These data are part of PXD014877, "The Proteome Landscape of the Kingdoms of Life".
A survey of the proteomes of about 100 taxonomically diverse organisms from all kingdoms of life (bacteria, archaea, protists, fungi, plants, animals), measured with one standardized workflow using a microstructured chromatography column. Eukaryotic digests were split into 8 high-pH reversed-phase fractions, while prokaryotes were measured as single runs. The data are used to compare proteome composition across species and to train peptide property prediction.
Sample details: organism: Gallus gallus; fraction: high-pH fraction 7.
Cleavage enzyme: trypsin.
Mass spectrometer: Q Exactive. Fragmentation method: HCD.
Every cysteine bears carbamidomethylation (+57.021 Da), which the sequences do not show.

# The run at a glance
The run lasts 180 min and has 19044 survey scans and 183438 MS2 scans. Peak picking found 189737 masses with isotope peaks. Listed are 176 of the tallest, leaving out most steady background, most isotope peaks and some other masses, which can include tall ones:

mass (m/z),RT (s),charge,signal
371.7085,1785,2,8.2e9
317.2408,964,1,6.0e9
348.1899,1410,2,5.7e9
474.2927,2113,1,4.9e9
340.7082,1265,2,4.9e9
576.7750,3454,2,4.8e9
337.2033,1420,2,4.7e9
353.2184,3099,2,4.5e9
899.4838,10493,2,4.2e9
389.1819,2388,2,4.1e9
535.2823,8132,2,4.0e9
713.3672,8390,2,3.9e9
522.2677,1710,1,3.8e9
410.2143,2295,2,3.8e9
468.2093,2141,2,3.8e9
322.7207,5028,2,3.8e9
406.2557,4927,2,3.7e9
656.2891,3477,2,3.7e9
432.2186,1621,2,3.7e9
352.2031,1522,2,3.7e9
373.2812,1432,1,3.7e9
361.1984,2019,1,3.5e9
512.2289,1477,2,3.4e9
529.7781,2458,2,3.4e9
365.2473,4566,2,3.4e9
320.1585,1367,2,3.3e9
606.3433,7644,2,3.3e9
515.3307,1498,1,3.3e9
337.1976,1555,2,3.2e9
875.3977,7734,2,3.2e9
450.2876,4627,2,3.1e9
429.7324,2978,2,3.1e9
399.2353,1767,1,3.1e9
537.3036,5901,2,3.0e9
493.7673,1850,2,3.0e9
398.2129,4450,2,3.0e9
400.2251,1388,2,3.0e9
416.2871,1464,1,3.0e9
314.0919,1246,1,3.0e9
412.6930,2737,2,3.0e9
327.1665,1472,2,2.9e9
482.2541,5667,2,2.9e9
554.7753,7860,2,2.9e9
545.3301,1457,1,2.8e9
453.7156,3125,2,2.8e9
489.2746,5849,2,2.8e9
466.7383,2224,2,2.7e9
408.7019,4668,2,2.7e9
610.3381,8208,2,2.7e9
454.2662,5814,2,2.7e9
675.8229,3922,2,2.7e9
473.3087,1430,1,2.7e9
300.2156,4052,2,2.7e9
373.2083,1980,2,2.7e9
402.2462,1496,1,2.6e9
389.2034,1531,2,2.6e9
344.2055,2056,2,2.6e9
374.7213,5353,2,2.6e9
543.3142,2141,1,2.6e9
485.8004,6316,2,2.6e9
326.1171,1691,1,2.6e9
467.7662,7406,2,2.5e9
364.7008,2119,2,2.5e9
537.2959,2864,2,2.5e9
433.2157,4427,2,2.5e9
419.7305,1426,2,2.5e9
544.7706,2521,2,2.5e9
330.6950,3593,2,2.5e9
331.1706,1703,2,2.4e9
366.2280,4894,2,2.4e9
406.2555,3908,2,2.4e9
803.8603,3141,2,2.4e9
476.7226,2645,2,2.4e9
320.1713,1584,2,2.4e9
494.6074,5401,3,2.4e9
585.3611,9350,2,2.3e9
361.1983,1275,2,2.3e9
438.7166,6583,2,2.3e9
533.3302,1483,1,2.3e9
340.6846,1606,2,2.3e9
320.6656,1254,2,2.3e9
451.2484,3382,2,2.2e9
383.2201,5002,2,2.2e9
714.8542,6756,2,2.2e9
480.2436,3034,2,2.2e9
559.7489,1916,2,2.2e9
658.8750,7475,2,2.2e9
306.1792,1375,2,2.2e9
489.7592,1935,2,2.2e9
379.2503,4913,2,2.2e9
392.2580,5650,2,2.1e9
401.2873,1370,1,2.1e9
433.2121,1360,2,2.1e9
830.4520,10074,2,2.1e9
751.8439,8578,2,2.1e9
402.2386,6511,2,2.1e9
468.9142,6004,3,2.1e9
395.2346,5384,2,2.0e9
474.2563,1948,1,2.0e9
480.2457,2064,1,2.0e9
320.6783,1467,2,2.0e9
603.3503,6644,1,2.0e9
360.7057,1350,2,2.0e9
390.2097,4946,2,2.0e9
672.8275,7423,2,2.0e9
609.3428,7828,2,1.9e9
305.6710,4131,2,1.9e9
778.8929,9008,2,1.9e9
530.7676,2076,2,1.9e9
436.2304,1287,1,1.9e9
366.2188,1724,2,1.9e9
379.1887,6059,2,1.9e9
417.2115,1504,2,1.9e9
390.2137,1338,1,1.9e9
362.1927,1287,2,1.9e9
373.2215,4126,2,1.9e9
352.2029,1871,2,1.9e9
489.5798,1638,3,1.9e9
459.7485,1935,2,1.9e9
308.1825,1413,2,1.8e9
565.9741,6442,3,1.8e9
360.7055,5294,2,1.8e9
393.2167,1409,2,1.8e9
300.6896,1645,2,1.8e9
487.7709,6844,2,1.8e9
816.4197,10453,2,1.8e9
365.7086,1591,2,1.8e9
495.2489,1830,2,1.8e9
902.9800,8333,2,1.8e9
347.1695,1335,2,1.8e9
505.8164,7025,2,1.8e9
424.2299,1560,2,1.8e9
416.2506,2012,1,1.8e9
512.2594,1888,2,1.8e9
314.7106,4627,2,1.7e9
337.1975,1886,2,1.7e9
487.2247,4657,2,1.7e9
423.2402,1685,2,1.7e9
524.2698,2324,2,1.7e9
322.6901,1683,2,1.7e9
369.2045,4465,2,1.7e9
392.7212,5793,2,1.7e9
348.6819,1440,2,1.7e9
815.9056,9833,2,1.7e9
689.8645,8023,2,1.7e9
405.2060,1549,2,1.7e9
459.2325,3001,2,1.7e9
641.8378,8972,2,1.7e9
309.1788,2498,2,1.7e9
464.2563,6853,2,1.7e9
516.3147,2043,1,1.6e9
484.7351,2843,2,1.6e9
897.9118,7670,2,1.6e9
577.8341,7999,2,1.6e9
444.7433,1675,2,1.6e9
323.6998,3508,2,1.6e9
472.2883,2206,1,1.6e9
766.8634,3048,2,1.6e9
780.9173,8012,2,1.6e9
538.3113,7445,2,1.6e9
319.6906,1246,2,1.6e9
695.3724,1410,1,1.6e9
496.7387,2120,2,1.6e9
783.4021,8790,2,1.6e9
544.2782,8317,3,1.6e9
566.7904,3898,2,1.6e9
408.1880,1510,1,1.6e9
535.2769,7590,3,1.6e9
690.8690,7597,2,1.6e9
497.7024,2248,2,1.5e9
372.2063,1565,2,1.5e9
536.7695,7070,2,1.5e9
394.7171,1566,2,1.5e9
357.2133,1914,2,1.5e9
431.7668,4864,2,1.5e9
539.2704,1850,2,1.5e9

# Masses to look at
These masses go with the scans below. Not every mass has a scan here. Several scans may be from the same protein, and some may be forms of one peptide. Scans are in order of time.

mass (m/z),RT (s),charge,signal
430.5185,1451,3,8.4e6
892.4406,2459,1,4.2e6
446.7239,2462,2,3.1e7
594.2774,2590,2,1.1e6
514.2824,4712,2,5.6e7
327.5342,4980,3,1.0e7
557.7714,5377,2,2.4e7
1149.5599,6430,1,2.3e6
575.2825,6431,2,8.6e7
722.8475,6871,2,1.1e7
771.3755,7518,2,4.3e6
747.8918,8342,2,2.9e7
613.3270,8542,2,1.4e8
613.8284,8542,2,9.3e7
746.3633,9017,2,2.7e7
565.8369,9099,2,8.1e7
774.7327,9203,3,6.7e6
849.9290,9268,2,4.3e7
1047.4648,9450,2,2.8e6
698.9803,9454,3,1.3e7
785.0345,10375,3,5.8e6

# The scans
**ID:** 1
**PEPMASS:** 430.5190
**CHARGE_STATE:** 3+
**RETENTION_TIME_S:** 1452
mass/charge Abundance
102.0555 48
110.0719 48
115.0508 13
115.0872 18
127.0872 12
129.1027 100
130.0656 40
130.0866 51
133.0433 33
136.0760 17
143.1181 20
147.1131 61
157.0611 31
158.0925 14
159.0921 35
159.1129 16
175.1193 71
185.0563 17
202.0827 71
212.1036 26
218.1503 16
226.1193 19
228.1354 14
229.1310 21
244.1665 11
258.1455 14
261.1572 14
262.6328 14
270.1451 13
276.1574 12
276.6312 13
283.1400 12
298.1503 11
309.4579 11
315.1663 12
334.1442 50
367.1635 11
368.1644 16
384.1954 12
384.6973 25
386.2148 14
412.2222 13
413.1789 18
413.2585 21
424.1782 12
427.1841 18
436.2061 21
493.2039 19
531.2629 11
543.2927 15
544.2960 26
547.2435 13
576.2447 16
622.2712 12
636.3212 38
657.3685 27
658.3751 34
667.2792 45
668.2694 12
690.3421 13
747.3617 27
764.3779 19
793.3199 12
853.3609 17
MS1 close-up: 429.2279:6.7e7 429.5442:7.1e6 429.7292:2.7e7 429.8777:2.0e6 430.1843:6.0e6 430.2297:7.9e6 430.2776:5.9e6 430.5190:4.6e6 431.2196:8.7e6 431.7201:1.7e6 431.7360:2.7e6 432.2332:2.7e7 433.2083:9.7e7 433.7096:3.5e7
Plausible peptides: {"HREEDWCEK picked at isotope +1": "99%"}
From: NBAS subunit of NRZ tethering complex (NBAS, A0A8V0XHP1)
Peak assignments: 102.0555 imm E; 110.0719 imm H; 129.1027 y1-H2O; 130.0866 y1-NH3; 133.0433 imm C(cam); 147.1131 y1; 159.0921 imm W; 258.1455 y2-H2O; 276.1574 y2; 276.6312 b4++; 334.1442 b5++; 424.1782 precursor-H2O+++; 427.1841 b6++; 576.2447 y8++; 622.2712 y4; 667.2792 b5; 853.3609 b6

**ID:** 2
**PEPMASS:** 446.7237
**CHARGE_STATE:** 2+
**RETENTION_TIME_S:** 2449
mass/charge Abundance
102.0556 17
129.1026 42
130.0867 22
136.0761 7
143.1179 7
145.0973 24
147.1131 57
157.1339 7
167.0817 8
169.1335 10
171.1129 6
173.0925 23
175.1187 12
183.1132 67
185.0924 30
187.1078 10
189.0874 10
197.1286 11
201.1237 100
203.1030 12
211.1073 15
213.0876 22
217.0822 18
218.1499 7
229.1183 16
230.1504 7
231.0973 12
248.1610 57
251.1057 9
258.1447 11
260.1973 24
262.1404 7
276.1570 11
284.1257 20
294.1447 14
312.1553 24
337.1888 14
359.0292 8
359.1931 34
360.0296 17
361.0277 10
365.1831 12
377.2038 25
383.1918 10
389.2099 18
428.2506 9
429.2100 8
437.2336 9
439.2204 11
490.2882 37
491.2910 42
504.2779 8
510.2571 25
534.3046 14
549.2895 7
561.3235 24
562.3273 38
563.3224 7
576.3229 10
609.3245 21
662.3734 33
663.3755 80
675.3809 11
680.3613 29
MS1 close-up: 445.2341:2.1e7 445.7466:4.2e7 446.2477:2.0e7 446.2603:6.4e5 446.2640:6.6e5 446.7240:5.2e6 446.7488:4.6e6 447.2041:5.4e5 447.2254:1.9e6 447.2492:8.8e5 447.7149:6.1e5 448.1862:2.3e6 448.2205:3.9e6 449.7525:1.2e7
Plausible peptides: {"DPAVAYEK": "99%"}
From: NBAS subunit of NRZ tethering complex (NBAS, A0A8V0XHP1)
Peak assignments: 102.0556 imm E; 129.1026 y1-H2O; 130.0867 y1-NH3; 136.0761 imm Y; 147.1131 y1; 185.0924 a2; 213.0876 b2; 258.1447 y2-H2O; 276.1570 y2; 284.1257 b3; 365.1831 b4-H2O; 383.1918 b4; 389.2099 y7++; 439.2204 y3; 510.2571 y4; 609.3245 y5; 680.3613 y6

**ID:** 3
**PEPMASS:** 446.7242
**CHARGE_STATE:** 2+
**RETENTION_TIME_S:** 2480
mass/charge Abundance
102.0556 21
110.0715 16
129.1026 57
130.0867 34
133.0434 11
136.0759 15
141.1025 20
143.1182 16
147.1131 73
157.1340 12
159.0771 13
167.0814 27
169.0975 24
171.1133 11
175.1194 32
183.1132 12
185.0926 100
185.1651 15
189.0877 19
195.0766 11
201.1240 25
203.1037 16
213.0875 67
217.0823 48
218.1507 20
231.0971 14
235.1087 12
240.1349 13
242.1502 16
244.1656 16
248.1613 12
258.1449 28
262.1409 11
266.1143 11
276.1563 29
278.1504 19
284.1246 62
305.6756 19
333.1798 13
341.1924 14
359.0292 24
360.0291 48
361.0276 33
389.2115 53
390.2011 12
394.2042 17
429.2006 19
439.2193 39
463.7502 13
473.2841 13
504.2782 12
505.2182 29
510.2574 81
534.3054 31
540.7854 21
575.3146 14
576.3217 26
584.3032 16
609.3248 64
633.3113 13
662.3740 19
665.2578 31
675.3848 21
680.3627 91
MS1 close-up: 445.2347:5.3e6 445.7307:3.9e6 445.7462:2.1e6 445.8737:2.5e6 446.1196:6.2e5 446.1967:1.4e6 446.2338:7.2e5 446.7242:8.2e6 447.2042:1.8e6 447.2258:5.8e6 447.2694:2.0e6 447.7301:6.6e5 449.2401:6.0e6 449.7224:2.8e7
The same precursor as scan 2. The peaks in common include scan 2's b3, y1, y2, y3, y4, y5, y6 and y7++.
Plausible peptides: {"DPAVAYEK": "99%"}
From: NBAS subunit of NRZ tethering complex (NBAS, A0A8V0XHP1)
Peak assignments: 102.0556 imm E; 129.1026 y1-H2O; 130.0867 y1-NH3; 136.0759 imm Y; 141.1025 internal-PA-CO; 143.1182 internal-AV-CO; 147.1131 y1; 169.0975 internal-PA; 171.1133 internal-AV; 185.0926 a2; 195.0766 b2-H2O; 213.0875 b2; 235.1087 internal-AY; 242.1502 internal-AVA; 258.1449 y2-H2O; 266.1143 b3-H2O; 276.1563 y2; 284.1246 b3; 389.2115 y7++; 439.2193 y3; 510.2574 y4; 609.3248 y5; 680.3627 y6

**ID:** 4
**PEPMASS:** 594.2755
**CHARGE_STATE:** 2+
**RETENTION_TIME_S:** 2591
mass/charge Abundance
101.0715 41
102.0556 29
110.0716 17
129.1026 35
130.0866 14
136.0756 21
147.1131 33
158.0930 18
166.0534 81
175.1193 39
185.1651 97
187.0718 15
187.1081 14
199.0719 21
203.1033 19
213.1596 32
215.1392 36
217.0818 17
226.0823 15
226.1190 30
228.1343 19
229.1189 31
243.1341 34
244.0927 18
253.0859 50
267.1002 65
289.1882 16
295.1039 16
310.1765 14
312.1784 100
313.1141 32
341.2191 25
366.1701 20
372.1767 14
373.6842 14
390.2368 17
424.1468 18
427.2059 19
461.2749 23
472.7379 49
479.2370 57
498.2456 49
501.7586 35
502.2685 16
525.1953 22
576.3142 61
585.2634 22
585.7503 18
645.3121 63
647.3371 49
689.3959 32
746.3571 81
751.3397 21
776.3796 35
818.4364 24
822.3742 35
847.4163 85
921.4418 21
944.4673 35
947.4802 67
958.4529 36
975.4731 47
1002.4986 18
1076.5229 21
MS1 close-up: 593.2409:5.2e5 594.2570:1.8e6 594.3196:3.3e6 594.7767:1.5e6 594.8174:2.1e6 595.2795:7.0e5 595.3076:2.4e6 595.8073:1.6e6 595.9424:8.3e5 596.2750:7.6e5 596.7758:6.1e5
Plausible peptides: {"DQIHEQAVTM[+15.9949]": "90%"}
From: NBAS subunit of NRZ tethering complex (NBAS, A0A8V0XHP1)
Peak assignments: 101.0715 imm Q; 102.0556 imm E; 110.0716 imm H; 166.0534 y1; 203.1033 y2-CH4SO; 226.0823 b2-H2O; 244.0927 b2; 267.1002 y2; 366.1701 y3; 585.2634 precursor-H2O++; 751.3397 b6; 822.3742 b7; 921.4418 b8

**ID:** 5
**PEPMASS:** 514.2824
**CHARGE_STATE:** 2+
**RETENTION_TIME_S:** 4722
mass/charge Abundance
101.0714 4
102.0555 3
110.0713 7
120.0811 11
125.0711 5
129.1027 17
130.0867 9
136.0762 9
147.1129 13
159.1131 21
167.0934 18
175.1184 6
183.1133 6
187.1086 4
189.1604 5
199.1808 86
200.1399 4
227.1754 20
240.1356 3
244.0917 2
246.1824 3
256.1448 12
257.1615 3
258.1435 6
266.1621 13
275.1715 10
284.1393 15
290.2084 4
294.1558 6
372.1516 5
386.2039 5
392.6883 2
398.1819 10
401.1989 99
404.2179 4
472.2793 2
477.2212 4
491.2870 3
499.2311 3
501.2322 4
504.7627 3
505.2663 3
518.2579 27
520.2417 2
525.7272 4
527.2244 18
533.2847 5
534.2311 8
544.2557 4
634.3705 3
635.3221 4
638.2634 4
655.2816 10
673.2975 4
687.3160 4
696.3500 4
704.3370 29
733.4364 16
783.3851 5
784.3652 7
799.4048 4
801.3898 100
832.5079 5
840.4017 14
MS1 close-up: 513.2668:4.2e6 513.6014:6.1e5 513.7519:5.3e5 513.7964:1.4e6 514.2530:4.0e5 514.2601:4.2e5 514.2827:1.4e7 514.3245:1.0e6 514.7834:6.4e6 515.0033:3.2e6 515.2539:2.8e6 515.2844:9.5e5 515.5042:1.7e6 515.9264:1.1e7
Plausible peptides: {"IIPWNEQK": "98%"}
From: NBAS subunit of NRZ tethering complex (NBAS, A0A8V0XHP1)
Peak assignments: 101.0714 imm Q; 102.0555 imm E; 129.1027 y1-H2O; 130.0867 y1-NH3; 147.1129 y1; 199.1808 a2; 227.1754 b2; 244.0917 internal-NE; 256.1448 internal-PW-CO; 257.1615 y2-H2O; 258.1435 y2-NH3; 275.1715 y2; 284.1393 internal-PW; 372.1516 internal-NEQ; 386.2039 y3-H2O; 392.6883 y6-NH3++; 398.1819 internal-PWN; 401.1989 y6++; 404.2179 y3; 501.2322 y4-NH3; 518.2579 y4; 527.2244 internal-PWNE; 655.2816 internal-PWNEQ; 687.3160 y5-NH3; 704.3370 y5; 783.3851 y6-H2O; 784.3652 y6-NH3; 801.3898 y6

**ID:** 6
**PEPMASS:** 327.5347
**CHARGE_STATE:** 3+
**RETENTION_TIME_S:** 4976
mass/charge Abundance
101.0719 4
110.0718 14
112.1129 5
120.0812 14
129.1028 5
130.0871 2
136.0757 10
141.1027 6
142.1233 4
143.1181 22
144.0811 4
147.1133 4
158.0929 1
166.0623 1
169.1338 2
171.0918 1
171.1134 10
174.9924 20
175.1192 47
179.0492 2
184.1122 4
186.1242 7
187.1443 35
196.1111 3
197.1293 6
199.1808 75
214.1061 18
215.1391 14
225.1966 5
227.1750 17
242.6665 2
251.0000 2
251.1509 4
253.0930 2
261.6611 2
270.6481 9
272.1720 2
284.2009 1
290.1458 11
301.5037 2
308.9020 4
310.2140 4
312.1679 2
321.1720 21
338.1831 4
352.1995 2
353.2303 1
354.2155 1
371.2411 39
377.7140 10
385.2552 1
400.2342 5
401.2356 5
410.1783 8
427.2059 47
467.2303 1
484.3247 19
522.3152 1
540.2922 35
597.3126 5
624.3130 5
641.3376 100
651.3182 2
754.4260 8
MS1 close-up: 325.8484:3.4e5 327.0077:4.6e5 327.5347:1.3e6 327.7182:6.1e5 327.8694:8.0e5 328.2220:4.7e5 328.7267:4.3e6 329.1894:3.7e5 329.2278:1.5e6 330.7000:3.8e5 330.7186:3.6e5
Plausible peptides: {"LLITIHDR": "99%"}
From: Integrin beta (ITGB3, A0A8V0ZXS8)
Peak assignments: 110.0718 imm H; 158.0929 y1-NH3; 175.1192 y1; 187.1443 internal-IT-CO; 197.1293 internal-IT-H2O; 199.1808 a2; 214.1061 y3++; 215.1391 internal-IT; 227.1750 b2; 251.1509 internal-IH; 253.0930 internal-HD; 270.6481 y4++; 290.1458 y2; 312.1679 y5-H2O++; 321.1720 y5++; 352.1995 internal-TIH; 377.7140 y6++; 410.1783 y3-NH3; 427.2059 y3; 540.2922 y4; 624.3130 y5-NH3; 641.3376 y5; 754.4260 y6

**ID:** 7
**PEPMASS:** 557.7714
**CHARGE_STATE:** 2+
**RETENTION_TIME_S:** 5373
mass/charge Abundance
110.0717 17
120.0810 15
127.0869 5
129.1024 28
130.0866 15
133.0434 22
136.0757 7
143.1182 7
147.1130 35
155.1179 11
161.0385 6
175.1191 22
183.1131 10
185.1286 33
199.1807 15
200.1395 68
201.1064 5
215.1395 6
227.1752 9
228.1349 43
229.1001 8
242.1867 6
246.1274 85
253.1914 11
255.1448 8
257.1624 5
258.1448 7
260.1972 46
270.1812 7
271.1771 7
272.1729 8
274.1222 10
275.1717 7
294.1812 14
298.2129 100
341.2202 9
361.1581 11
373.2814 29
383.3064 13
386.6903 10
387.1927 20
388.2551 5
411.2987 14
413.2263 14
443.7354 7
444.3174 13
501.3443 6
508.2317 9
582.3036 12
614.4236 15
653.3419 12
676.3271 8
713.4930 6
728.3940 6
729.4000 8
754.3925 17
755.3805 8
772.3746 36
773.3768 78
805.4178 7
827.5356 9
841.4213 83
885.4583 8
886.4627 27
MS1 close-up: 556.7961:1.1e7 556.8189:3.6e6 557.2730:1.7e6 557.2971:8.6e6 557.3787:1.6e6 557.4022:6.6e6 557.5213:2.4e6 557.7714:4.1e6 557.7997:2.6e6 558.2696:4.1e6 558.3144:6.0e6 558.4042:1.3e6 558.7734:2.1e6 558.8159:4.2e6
Plausible peptides: {"CISTAFYPR": "99%"}
From: NBAS subunit of NRZ tethering complex (NBAS, A0A8V0XHP1)
Peak assignments: 120.0810 imm F; 133.0434 a1; 136.0757 imm Y; 175.1191 y1; 246.1274 a2; 255.1448 y2-NH3; 272.1729 y2; 274.1222 b2; 361.1581 b3; 582.3036 y4; 653.3419 y5; 754.3925 y6; 841.4213 y7

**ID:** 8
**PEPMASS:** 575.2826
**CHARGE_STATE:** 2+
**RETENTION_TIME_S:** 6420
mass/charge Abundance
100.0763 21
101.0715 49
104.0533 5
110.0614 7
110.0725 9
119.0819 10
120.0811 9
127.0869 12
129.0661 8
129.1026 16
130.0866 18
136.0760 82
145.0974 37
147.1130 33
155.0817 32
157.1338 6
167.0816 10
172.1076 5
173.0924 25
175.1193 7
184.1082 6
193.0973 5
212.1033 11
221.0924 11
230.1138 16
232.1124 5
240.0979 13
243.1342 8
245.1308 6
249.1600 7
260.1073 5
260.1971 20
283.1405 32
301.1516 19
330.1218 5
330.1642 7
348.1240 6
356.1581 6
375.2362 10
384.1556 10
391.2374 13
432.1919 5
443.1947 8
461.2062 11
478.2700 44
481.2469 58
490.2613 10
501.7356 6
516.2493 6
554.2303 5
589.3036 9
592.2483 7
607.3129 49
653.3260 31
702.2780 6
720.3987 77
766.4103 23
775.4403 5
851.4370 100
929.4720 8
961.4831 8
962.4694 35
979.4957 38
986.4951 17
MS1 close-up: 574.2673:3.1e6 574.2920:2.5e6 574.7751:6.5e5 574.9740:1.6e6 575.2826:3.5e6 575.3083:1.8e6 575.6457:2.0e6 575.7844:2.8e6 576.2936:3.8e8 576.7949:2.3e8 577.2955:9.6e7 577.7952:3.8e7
Plausible peptides: {"YGYLYDLSR": "99%"}
From: NBAS subunit of NRZ tethering complex (NBAS, A0A8V0XHP1)
Peak assignments: 136.0760 imm Y; 175.1193 y1; 193.0973 a2; 221.0924 b2; 356.1581 a3; 375.2362 y3; 384.1556 b3; 490.2613 y4; 653.3260 y5; 766.4103 y6; 929.4720 y7; 986.4951 y8

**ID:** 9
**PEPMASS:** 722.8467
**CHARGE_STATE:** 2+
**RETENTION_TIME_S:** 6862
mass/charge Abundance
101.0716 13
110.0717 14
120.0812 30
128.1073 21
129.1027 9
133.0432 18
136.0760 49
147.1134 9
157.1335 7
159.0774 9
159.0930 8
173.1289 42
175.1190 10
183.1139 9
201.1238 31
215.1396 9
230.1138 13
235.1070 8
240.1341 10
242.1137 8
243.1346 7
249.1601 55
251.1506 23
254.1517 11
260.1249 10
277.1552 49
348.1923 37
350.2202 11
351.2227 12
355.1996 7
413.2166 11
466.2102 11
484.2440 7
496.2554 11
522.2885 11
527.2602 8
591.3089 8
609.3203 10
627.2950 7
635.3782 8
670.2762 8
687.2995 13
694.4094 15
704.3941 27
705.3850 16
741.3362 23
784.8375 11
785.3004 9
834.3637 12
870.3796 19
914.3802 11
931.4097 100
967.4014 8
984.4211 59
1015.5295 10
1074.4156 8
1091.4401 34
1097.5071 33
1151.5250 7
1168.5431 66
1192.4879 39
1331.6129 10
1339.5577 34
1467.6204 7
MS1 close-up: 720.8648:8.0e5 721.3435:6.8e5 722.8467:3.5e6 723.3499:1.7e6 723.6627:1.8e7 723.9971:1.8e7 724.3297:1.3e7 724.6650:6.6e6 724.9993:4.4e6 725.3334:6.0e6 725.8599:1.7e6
Plausible peptides: {"IYALNENMSSFR": "99%"}
From: UV radiation resistance associated (UVRAG, A0A8V0XCE4)
Peak assignments: 120.0812 imm F; 136.0760 imm Y; 175.1190 y1; 249.1601 a2; 277.1552 b2; 348.1923 b3; 496.2554 y4; 627.2950 y5; 741.3362 y6; 870.3796 y7; 967.4014 y8-NH3; 984.4211 y8; 1097.5071 y9; 1151.5250 y10-NH3; 1168.5431 y10; 1331.6129 y11

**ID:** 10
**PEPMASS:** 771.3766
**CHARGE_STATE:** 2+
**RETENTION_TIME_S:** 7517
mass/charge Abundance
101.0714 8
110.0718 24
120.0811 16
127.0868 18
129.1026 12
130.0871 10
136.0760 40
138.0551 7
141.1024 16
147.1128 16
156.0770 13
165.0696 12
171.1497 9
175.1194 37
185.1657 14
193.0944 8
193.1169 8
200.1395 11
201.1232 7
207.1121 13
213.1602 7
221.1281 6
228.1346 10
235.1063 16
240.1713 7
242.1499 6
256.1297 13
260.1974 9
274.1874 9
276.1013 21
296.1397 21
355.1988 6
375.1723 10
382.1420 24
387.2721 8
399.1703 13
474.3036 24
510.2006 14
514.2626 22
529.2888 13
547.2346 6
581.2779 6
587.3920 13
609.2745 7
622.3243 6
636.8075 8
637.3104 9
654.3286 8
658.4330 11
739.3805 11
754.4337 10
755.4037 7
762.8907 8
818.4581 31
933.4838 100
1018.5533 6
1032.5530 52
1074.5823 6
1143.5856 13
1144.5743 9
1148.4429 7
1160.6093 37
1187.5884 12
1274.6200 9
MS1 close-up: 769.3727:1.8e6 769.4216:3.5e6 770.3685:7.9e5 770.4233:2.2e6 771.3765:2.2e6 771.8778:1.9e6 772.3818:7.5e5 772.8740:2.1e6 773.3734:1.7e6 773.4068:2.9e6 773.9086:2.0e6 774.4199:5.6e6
Plausible peptides: {"YAM[+15.9949]QVDCALSLVR": "99%"}
From: NBAS subunit of NRZ tethering complex (NBAS, A0A8V0XHP1)
Peak assignments: 101.0714 imm Q; 136.0760 imm Y; 175.1194 y1; 185.1657 internal-LV-CO; 200.1395 internal-QV-CO; 201.1232 internal-LS; 207.1121 a2; 213.1602 internal-LV; 228.1346 internal-QV; 235.1063 b2; 274.1874 y2; 276.1013 internal-M[+15.9949]Q; 375.1723 internal-M[+15.9949]QV; 382.1420 b3; 387.2721 y3; 474.3036 y4; 510.2006 b4; 581.2779 a5; 587.3920 y5; 609.2745 b5; 622.3243 y11-CH4SO++; 654.3286 y11++; 658.4330 y6; 739.3805 precursor-CH4SO++; 818.4581 y7; 933.4838 y8; 1032.5530 y9; 1143.5856 y10-NH3; 1160.6093 y10

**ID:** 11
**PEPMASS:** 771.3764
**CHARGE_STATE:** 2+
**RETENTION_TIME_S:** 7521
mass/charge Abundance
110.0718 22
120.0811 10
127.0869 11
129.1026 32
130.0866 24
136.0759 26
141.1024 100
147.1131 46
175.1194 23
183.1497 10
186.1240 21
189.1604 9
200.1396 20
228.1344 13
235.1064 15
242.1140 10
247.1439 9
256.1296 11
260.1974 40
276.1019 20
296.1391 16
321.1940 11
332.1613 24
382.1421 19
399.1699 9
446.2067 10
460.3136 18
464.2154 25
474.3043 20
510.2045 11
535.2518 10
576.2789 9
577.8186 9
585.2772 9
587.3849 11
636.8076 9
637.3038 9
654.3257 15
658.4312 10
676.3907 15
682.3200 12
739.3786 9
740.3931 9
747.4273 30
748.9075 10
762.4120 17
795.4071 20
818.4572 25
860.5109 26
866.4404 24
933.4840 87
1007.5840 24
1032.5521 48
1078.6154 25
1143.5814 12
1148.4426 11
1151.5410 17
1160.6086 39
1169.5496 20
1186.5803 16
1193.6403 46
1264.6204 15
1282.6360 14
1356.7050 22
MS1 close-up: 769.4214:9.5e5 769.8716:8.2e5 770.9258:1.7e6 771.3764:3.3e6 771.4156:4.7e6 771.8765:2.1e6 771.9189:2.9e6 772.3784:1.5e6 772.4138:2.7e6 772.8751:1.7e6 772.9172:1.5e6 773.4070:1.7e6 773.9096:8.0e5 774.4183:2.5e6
The same precursor as scan 10 and at about the same time. Shared peaks include that scan's y4, y5, y6, y7, y8, y9, y10 and y11++.
Plausible peptides: {"YAM[+15.9949]QVDCALSLVR": "99%"}
From: NBAS subunit of NRZ tethering complex (NBAS, A0A8V0XHP1)
Peak assignments: 136.0759 imm Y; 175.1194 y1; 235.1064 b2; 382.1421 b3; 446.2067 b4-CH4SO; 474.3043 y4; 510.2045 b4; 587.3849 y5; 654.3257 y11++; 658.4312 y6; 739.3786 precursor-CH4SO++; 818.4572 y7; 933.4840 y8; 1032.5521 y9; 1143.5814 y10-NH3; 1160.6086 y10

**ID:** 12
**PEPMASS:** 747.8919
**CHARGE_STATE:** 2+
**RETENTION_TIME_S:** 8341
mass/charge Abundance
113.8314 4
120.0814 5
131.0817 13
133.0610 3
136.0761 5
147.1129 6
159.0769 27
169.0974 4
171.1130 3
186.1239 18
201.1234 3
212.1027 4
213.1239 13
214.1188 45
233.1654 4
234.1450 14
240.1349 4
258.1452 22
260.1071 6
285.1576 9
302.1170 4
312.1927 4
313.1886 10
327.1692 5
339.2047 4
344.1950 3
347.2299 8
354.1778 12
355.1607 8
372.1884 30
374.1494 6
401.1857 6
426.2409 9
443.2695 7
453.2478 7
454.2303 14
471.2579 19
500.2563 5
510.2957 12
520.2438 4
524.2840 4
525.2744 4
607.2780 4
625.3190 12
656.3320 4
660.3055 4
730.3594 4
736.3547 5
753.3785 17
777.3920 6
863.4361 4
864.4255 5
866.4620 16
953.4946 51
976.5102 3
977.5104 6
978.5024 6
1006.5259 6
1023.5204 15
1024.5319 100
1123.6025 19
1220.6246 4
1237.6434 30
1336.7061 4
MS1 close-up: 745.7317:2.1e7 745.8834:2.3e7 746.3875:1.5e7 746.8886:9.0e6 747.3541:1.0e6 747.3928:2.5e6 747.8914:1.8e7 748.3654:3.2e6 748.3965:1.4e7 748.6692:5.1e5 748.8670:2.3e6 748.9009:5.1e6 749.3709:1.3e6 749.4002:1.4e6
Plausible peptides: {"SAVNVASIQDYLSK": "99%"}
From: NBAS subunit of NRZ tethering complex (NBAS, A0A8V0XHP1)
Peak assignments: 131.0817 a2; 136.0761 imm Y; 147.1129 y1; 159.0769 b2; 171.1130 internal-AV; 186.1239 internal-VN-CO; 201.1234 internal-SI; 214.1188 internal-VN; 234.1450 y2; 240.1349 b3-H2O; 258.1452 b3; 285.1576 internal-AVN; 313.1886 internal-VNV; 344.1950 a4; 347.2299 y3; 354.1778 b4-H2O; 355.1607 b4-NH3; 372.1884 b4; 453.2478 b5-H2O; 454.2303 b5-NH3; 471.2579 b5; 510.2957 y4; 520.2438 internal-IQDY; 524.2840 b6-H2O; 625.3190 y5; 736.3547 y6-NH3; 753.3785 y6; 866.4620 y7; 953.4946 y8; 1006.5259 y9-H2O; 1024.5319 y9; 1123.6025 y10; 1220.6246 y11-NH3; 1237.6434 y11; 1336.7061 y12

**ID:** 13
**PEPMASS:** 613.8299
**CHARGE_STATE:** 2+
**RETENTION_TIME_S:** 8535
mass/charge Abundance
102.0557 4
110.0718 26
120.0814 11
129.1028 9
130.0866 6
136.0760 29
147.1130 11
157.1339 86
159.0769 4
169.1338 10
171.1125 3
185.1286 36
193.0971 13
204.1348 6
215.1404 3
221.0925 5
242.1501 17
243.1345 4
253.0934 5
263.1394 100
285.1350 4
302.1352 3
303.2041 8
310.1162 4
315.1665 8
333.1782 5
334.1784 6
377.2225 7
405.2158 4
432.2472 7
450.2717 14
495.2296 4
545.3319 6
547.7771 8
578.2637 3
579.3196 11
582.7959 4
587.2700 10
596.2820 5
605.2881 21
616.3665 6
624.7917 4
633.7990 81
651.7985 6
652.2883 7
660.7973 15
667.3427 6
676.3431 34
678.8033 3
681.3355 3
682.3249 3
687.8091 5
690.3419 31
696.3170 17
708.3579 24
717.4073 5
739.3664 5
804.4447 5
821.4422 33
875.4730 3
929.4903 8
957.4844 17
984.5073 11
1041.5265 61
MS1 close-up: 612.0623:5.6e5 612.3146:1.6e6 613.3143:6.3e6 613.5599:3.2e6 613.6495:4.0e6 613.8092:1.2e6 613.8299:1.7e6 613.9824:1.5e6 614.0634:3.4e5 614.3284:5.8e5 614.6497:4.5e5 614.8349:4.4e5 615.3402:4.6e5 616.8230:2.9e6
Plausible peptides: {"ALGYLEEFGVK picked at isotope +1": "99%"}
From: NBAS subunit of NRZ tethering complex (NBAS, A0A8V0XHP1)
Peak assignments: 102.0557 imm E; 120.0814 imm F; 129.1028 y1-H2O; 130.0866 y1-NH3; 136.0760 imm Y; 147.1130 y1; 157.1339 a2; 171.1125 internal-LG; 185.1286 b2; 193.0971 internal-GY-CO; 215.1404 internal-LE-CO; 221.0925 internal-GY; 242.1501 b3; 243.1345 internal-LE; 303.2041 y3; 334.1784 internal-LGY; 405.2158 b4; 450.2717 y4; 579.3196 y5; 690.3419 y6-H2O; 708.3579 y6; 821.4422 y7; 984.5073 y8; 1041.5265 y9

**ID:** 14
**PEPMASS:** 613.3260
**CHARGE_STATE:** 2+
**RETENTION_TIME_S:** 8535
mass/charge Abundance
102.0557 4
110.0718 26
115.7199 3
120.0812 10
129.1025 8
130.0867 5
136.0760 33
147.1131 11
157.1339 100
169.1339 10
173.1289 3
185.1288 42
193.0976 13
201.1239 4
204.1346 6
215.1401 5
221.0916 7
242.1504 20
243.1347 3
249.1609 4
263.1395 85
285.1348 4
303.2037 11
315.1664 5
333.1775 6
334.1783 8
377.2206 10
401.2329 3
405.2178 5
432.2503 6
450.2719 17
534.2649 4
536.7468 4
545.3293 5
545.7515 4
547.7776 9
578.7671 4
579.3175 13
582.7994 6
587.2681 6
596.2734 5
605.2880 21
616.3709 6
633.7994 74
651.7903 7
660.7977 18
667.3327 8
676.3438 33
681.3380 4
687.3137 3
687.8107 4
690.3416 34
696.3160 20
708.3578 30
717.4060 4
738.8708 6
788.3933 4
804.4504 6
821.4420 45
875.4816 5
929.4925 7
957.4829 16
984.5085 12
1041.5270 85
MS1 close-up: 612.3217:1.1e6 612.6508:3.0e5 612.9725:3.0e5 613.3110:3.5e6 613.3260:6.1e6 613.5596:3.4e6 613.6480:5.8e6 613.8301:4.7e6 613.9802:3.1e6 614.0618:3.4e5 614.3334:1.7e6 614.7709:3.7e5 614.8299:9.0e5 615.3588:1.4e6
Plausible peptides: {"ALGYLEEFGVK": "99%"}
From: NBAS subunit of NRZ tethering complex (NBAS, A0A8V0XHP1)
Peak assignments: 102.0557 imm E; 120.0812 imm F; 129.1025 y1-H2O; 130.0867 y1-NH3; 136.0760 imm Y; 147.1131 y1; 157.1339 a2; 185.1288 b2; 193.0976 internal-GY-CO; 215.1401 internal-LE-CO; 221.0916 internal-GY; 242.1504 b3; 243.1347 internal-LE; 303.2037 y3; 334.1783 internal-LGY; 377.2206 a4; 405.2178 b4; 450.2719 y4; 579.3175 y5; 690.3416 y6-H2O; 708.3578 y6; 821.4420 y7; 984.5085 y8; 1041.5270 y9

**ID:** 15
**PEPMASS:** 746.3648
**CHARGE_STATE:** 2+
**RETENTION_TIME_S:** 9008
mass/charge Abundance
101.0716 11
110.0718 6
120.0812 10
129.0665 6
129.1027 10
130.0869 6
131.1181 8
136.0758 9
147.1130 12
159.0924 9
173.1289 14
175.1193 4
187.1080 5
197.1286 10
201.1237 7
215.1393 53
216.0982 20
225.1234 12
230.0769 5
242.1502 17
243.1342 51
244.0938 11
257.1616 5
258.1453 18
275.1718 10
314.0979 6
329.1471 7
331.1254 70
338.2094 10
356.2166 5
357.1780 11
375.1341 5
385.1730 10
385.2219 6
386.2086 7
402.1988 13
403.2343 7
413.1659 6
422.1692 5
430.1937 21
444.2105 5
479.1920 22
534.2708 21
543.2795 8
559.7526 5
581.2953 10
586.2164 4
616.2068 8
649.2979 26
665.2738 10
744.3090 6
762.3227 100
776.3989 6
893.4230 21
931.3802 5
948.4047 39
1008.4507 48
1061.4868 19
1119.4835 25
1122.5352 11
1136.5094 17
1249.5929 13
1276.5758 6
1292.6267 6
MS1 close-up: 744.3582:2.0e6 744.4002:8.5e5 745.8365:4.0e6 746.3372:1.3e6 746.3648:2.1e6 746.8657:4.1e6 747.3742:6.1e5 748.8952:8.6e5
Plausible peptides: {"ELLQDMLDMQQK": "99%"}
From: NBAS subunit of NRZ tethering complex (NBAS, A0A8V0XHP1)
Peak assignments: 101.0716 imm Q; 129.1027 y1-H2O; 130.0869 y1-NH3; 147.1130 y1; 215.1393 a2; 225.1234 b2-H2O; 243.1342 b2; 257.1616 y2-H2O; 258.1453 y2-NH3; 275.1718 y2; 338.2094 b3-H2O; 356.2166 b3; 357.1780 internal-LQD; 375.1341 internal-QDM; 385.2219 y3-H2O; 403.2343 y3; 534.2708 y4; 559.7526 y9-H2O++; 581.2953 b5-H2O; 649.2979 y5; 893.4230 y7; 1008.4507 y8; 1119.4835 y9-NH3; 1136.5094 y9; 1249.5929 y10

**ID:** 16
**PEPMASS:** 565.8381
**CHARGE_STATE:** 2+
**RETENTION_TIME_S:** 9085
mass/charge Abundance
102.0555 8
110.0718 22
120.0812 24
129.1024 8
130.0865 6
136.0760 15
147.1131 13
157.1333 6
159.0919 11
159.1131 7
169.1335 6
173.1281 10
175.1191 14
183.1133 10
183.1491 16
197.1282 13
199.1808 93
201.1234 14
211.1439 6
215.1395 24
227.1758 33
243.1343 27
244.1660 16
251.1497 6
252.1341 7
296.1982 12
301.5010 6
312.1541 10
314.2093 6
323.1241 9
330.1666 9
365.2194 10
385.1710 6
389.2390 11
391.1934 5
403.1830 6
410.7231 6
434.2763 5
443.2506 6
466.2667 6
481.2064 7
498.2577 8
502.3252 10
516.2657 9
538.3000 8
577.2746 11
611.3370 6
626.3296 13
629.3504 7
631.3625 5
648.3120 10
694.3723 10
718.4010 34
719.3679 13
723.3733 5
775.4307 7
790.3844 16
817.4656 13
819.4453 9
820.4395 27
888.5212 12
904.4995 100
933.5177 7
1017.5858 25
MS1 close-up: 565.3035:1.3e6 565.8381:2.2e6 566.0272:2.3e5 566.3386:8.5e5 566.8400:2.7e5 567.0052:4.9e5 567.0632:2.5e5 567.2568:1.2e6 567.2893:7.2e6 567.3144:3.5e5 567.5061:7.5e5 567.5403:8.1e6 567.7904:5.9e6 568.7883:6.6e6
Plausible peptides: {"ILSVSELLEK": "75%", "ILSVSEILEK": "25%"}
Leucine and isoleucine cannot be told apart here.
From: NBAS subunit of NRZ tethering complex (NBAS, A0A8V0XHP1)
Peak assignments for the leading candidate: 102.0555 imm E; 129.1024 y1-H2O; 130.0865 y1-NH3; 147.1131 y1; 173.1281 internal-LS-CO; 183.1133 internal-LS-H2O; 199.1808 a2; 201.1234 internal-LS; 215.1395 internal-EL-CO; 227.1758 b2; 243.1343 internal-EL; 296.1982 b3-H2O; 312.1541 internal-SEL-H2O; 314.2093 b3; 330.1666 internal-SEL; 389.2390 y3; 403.1830 internal-SVSE; 443.2506 internal-SELL; 502.3252 y4; 611.3370 b6-H2O; 629.3504 b6; 631.3625 y5; 718.4010 y6; 817.4656 y7; 904.4995 y8; 1017.5858 y9

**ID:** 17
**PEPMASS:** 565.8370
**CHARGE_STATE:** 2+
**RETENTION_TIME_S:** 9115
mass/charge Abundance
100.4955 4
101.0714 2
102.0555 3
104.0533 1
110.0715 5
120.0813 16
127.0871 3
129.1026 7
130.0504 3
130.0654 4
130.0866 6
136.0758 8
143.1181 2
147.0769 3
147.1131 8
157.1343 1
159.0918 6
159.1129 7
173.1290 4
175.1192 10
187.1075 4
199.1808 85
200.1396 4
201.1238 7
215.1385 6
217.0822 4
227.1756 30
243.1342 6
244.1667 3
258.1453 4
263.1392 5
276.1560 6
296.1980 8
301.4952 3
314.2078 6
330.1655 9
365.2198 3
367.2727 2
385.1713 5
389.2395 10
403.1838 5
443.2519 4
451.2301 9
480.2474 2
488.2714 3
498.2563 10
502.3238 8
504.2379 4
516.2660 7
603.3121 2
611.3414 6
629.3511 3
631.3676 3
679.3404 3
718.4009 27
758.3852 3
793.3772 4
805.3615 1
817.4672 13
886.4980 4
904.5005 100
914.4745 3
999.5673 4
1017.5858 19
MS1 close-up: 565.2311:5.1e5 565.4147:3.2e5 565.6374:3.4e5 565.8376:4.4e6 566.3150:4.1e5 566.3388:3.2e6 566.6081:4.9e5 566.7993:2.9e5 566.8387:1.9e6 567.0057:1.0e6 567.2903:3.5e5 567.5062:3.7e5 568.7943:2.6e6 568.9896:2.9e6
Plausible peptides: {"ILSVSELLEK": "75%", "ILSVSEILEK": "25%"}
Leucine and isoleucine cannot be told apart here.
From: NBAS subunit of NRZ tethering complex (NBAS, A0A8V0XHP1)
Peak assignments for the leading candidate: 102.0555 imm E; 129.1026 y1-H2O; 130.0866 y1-NH3; 147.1131 y1; 159.1129 internal-SV-CO; 173.1290 internal-LS-CO; 187.1075 internal-SV; 199.1808 a2; 201.1238 internal-LS; 215.1385 internal-EL-CO; 217.0822 internal-SE; 227.1756 b2; 243.1342 internal-EL; 258.1453 y2-H2O; 276.1560 y2; 296.1980 b3-H2O; 314.2078 b3; 330.1655 internal-SEL; 389.2395 y3; 403.1838 internal-SVSE; 443.2519 internal-SELL; 502.3238 y4; 611.3414 b6-H2O; 629.3511 b6; 631.3676 y5; 718.4009 y6; 817.4672 y7; 886.4980 y8-H2O; 904.5005 y8; 999.5673 y9-H2O; 1017.5858 y9

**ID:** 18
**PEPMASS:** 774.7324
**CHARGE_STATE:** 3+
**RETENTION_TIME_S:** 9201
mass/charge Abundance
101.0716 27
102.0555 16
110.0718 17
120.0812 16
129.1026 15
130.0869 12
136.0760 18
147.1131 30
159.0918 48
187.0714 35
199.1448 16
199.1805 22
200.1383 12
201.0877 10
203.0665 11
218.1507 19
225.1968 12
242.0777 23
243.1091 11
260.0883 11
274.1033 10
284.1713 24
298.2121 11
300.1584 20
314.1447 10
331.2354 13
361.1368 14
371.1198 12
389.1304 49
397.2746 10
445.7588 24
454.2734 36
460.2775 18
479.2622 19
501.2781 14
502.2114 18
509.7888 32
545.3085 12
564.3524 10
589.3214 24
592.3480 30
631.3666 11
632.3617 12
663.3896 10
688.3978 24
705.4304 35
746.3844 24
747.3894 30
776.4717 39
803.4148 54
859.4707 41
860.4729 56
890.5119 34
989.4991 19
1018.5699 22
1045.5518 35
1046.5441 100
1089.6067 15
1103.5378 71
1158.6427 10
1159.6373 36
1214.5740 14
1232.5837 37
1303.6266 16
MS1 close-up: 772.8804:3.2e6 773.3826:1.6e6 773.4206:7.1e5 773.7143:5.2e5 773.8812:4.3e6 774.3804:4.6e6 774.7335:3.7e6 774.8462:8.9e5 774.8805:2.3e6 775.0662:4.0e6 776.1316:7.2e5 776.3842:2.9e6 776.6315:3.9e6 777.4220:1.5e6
Plausible peptides: {"LIDHLLANQAEGGWDVEEIAK picked at isotope +1": "99%"}
From: NBAS subunit of NRZ tethering complex (NBAS, A0A8V0XHP1)
Peak assignments: 101.0716 imm Q; 102.0555 imm E; 110.0718 imm H; 129.1026 y1-H2O; 130.0869 y1-NH3; 147.1131 y1; 159.0918 imm W; 187.0714 internal-EG; 199.1805 a2; 200.1383 y2-H2O; 201.0877 internal-AE; 218.1507 y2; 243.1091 internal-NQ; 298.2121 internal-LLA; 314.1447 internal-ANQ; 331.2354 y3; 445.7588 b8++; 460.2775 y4; 479.2622 b4; 501.2781 b9-NH3++; 509.7888 b9++; 545.3085 b10++; 564.3524 a5; 589.3214 y5; 592.3480 b5; 705.4304 b6; 776.4717 b7; 803.4148 y7; 890.5119 b8; 989.4991 y8; 1018.5699 b9; 1089.6067 b10; 1103.5378 y10; 1214.5740 y11-H2O; 1232.5837 y11; 1303.6266 y12

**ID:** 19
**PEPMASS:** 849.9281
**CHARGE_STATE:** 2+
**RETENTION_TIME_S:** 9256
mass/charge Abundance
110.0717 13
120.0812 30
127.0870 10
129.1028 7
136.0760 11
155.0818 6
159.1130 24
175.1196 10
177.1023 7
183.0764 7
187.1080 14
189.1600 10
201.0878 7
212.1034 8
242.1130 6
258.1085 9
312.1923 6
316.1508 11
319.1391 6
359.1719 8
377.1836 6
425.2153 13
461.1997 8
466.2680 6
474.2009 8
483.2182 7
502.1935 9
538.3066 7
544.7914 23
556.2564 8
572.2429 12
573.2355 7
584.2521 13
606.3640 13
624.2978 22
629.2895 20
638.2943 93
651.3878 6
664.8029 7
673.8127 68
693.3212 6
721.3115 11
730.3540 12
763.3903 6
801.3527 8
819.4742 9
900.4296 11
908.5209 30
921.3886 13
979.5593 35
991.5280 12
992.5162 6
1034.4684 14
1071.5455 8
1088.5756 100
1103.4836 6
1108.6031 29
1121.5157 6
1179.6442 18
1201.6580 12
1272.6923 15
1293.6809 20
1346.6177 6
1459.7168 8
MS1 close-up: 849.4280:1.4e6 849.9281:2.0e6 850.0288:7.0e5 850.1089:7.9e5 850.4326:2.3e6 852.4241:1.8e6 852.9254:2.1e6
Plausible peptides: {"EAGFNAEAGSLLLSYR picked at isotope +1": "99%"}
From: NBAS subunit of NRZ tethering complex (NBAS, A0A8V0XHP1)
Peak assignments: 120.0812 imm F; 136.0760 imm Y; 175.1196 y1; 183.0764 b2-H2O; 201.0878 b2; 258.1085 b3; 319.1391 internal-GFN; 425.2153 y3; 502.1935 b5-NH3; 538.3066 y4; 572.2429 b6-H2O; 573.2355 b6-NH3; 651.3878 y5; 908.5209 y8; 979.5593 y9; 1108.6031 y10; 1179.6442 y11; 1293.6809 y12

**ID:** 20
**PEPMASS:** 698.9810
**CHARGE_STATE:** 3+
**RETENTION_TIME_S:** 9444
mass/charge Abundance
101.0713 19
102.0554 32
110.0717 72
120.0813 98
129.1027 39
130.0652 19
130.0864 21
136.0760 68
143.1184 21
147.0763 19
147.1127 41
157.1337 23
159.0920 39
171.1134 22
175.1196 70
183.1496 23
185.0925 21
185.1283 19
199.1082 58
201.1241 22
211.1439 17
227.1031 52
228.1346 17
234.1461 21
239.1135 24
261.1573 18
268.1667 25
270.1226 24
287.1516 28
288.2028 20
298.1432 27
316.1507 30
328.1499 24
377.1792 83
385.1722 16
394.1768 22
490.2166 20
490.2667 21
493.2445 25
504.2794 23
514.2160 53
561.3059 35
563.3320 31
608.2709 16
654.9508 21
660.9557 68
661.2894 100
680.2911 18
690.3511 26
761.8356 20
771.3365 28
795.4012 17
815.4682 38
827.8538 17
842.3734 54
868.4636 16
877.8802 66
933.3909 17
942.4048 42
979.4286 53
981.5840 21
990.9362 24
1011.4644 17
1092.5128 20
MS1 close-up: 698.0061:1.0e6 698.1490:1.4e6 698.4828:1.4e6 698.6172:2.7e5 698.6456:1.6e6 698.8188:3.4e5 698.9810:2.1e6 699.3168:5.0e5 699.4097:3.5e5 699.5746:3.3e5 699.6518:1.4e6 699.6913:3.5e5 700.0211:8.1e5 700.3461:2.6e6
Plausible peptides: {"IPETMDEWLHAYDVCSK picked at isotope +1": "99%"}
From: NBAS subunit of NRZ tethering complex (NBAS, A0A8V0XHP1)
Peak assignments: 102.0554 imm E; 110.0717 imm H; 129.1027 y1-H2O; 130.0864 y1-NH3; 136.0760 imm Y; 147.1127 y1; 159.0920 imm W; 183.1496 a2; 211.1439 b2; 234.1461 y2; 328.1499 internal-PET; 394.1768 y3; 490.2166 y8++; 493.2445 y4; 608.2709 y5; 660.9557 y16+++; 661.2894 y16+++ M+1; 761.8356 y12++; 771.3365 y6; 842.3734 y7; 877.8802 y14++; 933.3909 y15-H2O++; 942.4048 y15++; 979.4286 y8; 990.9362 y16++; 1092.5128 y9

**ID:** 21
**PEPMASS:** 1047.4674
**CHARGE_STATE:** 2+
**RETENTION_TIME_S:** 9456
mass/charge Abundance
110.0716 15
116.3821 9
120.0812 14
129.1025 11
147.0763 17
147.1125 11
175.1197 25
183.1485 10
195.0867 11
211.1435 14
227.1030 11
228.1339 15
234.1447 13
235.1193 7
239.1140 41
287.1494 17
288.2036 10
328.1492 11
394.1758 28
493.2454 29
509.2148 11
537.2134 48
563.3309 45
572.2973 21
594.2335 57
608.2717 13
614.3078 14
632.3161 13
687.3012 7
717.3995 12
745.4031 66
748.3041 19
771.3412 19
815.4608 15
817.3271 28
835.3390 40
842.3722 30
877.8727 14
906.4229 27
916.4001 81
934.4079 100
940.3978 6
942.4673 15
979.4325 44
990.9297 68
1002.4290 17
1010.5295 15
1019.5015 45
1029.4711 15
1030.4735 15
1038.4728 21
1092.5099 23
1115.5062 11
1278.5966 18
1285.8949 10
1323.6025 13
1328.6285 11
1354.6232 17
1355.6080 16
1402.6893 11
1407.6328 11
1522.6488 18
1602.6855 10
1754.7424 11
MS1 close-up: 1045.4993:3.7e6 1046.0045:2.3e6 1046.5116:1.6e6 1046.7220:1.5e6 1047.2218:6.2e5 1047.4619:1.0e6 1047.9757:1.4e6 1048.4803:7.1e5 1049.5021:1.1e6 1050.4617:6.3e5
Plausible peptides: {"IPETMDEWLHAYDVCSK": "99%"}
From: NBAS subunit of NRZ tethering complex (NBAS, A0A8V0XHP1)
Peak assignments: 110.0716 imm H; 129.1025 y1-H2O; 147.1125 y1; 183.1485 a2; 211.1435 b2; 234.1447 y2; 328.1492 internal-PET; 394.1758 y3; 493.2454 y4; 608.2717 y5; 687.3012 b6; 771.3412 y6; 842.3722 y7; 877.8727 y14++; 979.4325 y8; 990.9297 y16++; 1002.4290 b8; 1038.4728 precursor-H2O++; 1092.5099 y9; 1115.5062 b9; 1278.5966 y10; 1323.6025 b11; 1407.6328 y11; 1522.6488 y12; 1754.7424 y14

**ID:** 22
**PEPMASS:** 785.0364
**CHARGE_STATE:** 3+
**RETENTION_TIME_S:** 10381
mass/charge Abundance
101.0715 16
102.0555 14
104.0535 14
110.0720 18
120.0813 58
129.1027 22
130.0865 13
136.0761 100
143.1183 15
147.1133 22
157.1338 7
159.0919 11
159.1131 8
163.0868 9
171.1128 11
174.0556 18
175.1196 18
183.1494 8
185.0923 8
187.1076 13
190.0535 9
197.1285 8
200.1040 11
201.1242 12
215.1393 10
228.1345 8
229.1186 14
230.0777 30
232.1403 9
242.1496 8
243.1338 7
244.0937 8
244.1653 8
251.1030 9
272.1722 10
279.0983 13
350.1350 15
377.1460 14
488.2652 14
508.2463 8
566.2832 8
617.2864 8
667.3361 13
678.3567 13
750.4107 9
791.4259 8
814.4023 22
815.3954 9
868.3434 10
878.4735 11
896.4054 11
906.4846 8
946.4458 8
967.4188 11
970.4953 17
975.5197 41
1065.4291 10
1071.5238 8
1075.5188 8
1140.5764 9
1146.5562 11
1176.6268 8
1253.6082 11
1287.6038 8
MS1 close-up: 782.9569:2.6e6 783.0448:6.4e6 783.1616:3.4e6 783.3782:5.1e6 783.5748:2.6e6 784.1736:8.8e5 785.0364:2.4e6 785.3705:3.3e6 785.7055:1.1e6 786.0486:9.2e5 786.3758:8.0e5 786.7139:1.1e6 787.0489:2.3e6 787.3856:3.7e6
Plausible peptides: {"DNFYSASTTLDYPSLGLMTEK": "90%"}
From: Integrin beta (ITGB3, A0A8V0ZXS8)
Peak assignments: 102.0555 imm E; 104.0535 imm M; 120.0813 imm F; 129.1027 y1-H2O; 130.0865 y1-NH3; 136.0761 imm Y; 143.1183 internal-LG-CO; 147.1133 y1; 171.1128 internal-LG; 185.0923 internal-PS; 197.1285 internal-TL-H2O; 201.1242 internal-SL; 215.1393 internal-TL; 229.1186 internal-LD; 230.0777 b2; 251.1030 internal-YS; 279.0983 internal-DY; 377.1460 b3; 488.2652 y9++; 508.2463 y4; 678.3567 y6; 791.4259 y7; 868.3434 b8-H2O; 878.4735 y8; 975.5197 y9; 1253.6082 y11

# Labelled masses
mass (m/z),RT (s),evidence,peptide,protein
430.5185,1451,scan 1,HREEDWCEK picked at isotope +1,NBAS
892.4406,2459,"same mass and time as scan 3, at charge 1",DPAVAYEK,NBAS
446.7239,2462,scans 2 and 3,DPAVAYEK,NBAS
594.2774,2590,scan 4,DQIHEQAVTM[+15.9949],NBAS
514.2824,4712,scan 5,IIPWNEQK,NBAS
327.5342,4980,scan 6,LLITIHDR,ITGB3
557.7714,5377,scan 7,CISTAFYPR,NBAS
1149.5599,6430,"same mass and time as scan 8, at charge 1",YGYLYDLSR,NBAS
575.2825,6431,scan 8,YGYLYDLSR,NBAS
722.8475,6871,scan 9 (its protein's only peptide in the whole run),IYALNENMSSFR,UVRAG (rests on one peptide)
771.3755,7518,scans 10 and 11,YAM[+15.9949]QVDCALSLVR,NBAS
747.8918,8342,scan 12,SAVNVASIQDYLSK,NBAS
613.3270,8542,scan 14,ALGYLEEFGVK,NBAS
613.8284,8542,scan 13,ALGYLEEFGVK picked at isotope +1,NBAS
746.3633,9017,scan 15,ELLQDMLDMQQK,NBAS
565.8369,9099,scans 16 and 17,ILSVSELLEK (I or L uncertain),NBAS
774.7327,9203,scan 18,LIDHLLANQAEGGWDVEEIAK picked at isotope +1,NBAS
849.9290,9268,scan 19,EAGFNAEAGSLLLSYR picked at isotope +1,NBAS
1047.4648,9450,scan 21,IPETMDEWLHAYDVCSK,NBAS
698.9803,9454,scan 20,IPETMDEWLHAYDVCSK picked at isotope +1,NBAS
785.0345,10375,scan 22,DNFYSASTTLDYPSLGLMTEK,ITGB3

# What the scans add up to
- Scans 1, 2, 3, 4, 5, 7, 8, 10, 11, 12, 13, 14, 15, 16, 17, 18, 19, 20 and 21: 14 peptides of NBAS subunit of NRZ tethering complex (NBAS, A0A8V0XHP1). These scans cover residues 567-580, 789-805, 857-869, 1044-1053, 1098-1109, 1218-1228, 1869-1885, 1949-1956, 1990-1998, 2002-2011, 2307-2336 and 2340-2355 of its 2375 residues.
- Scans 6 and 22: 2 peptides of Integrin beta (ITGB3, A0A8V0ZXS8). These scans cover residues 305-325 and 744-751 of its 790 residues.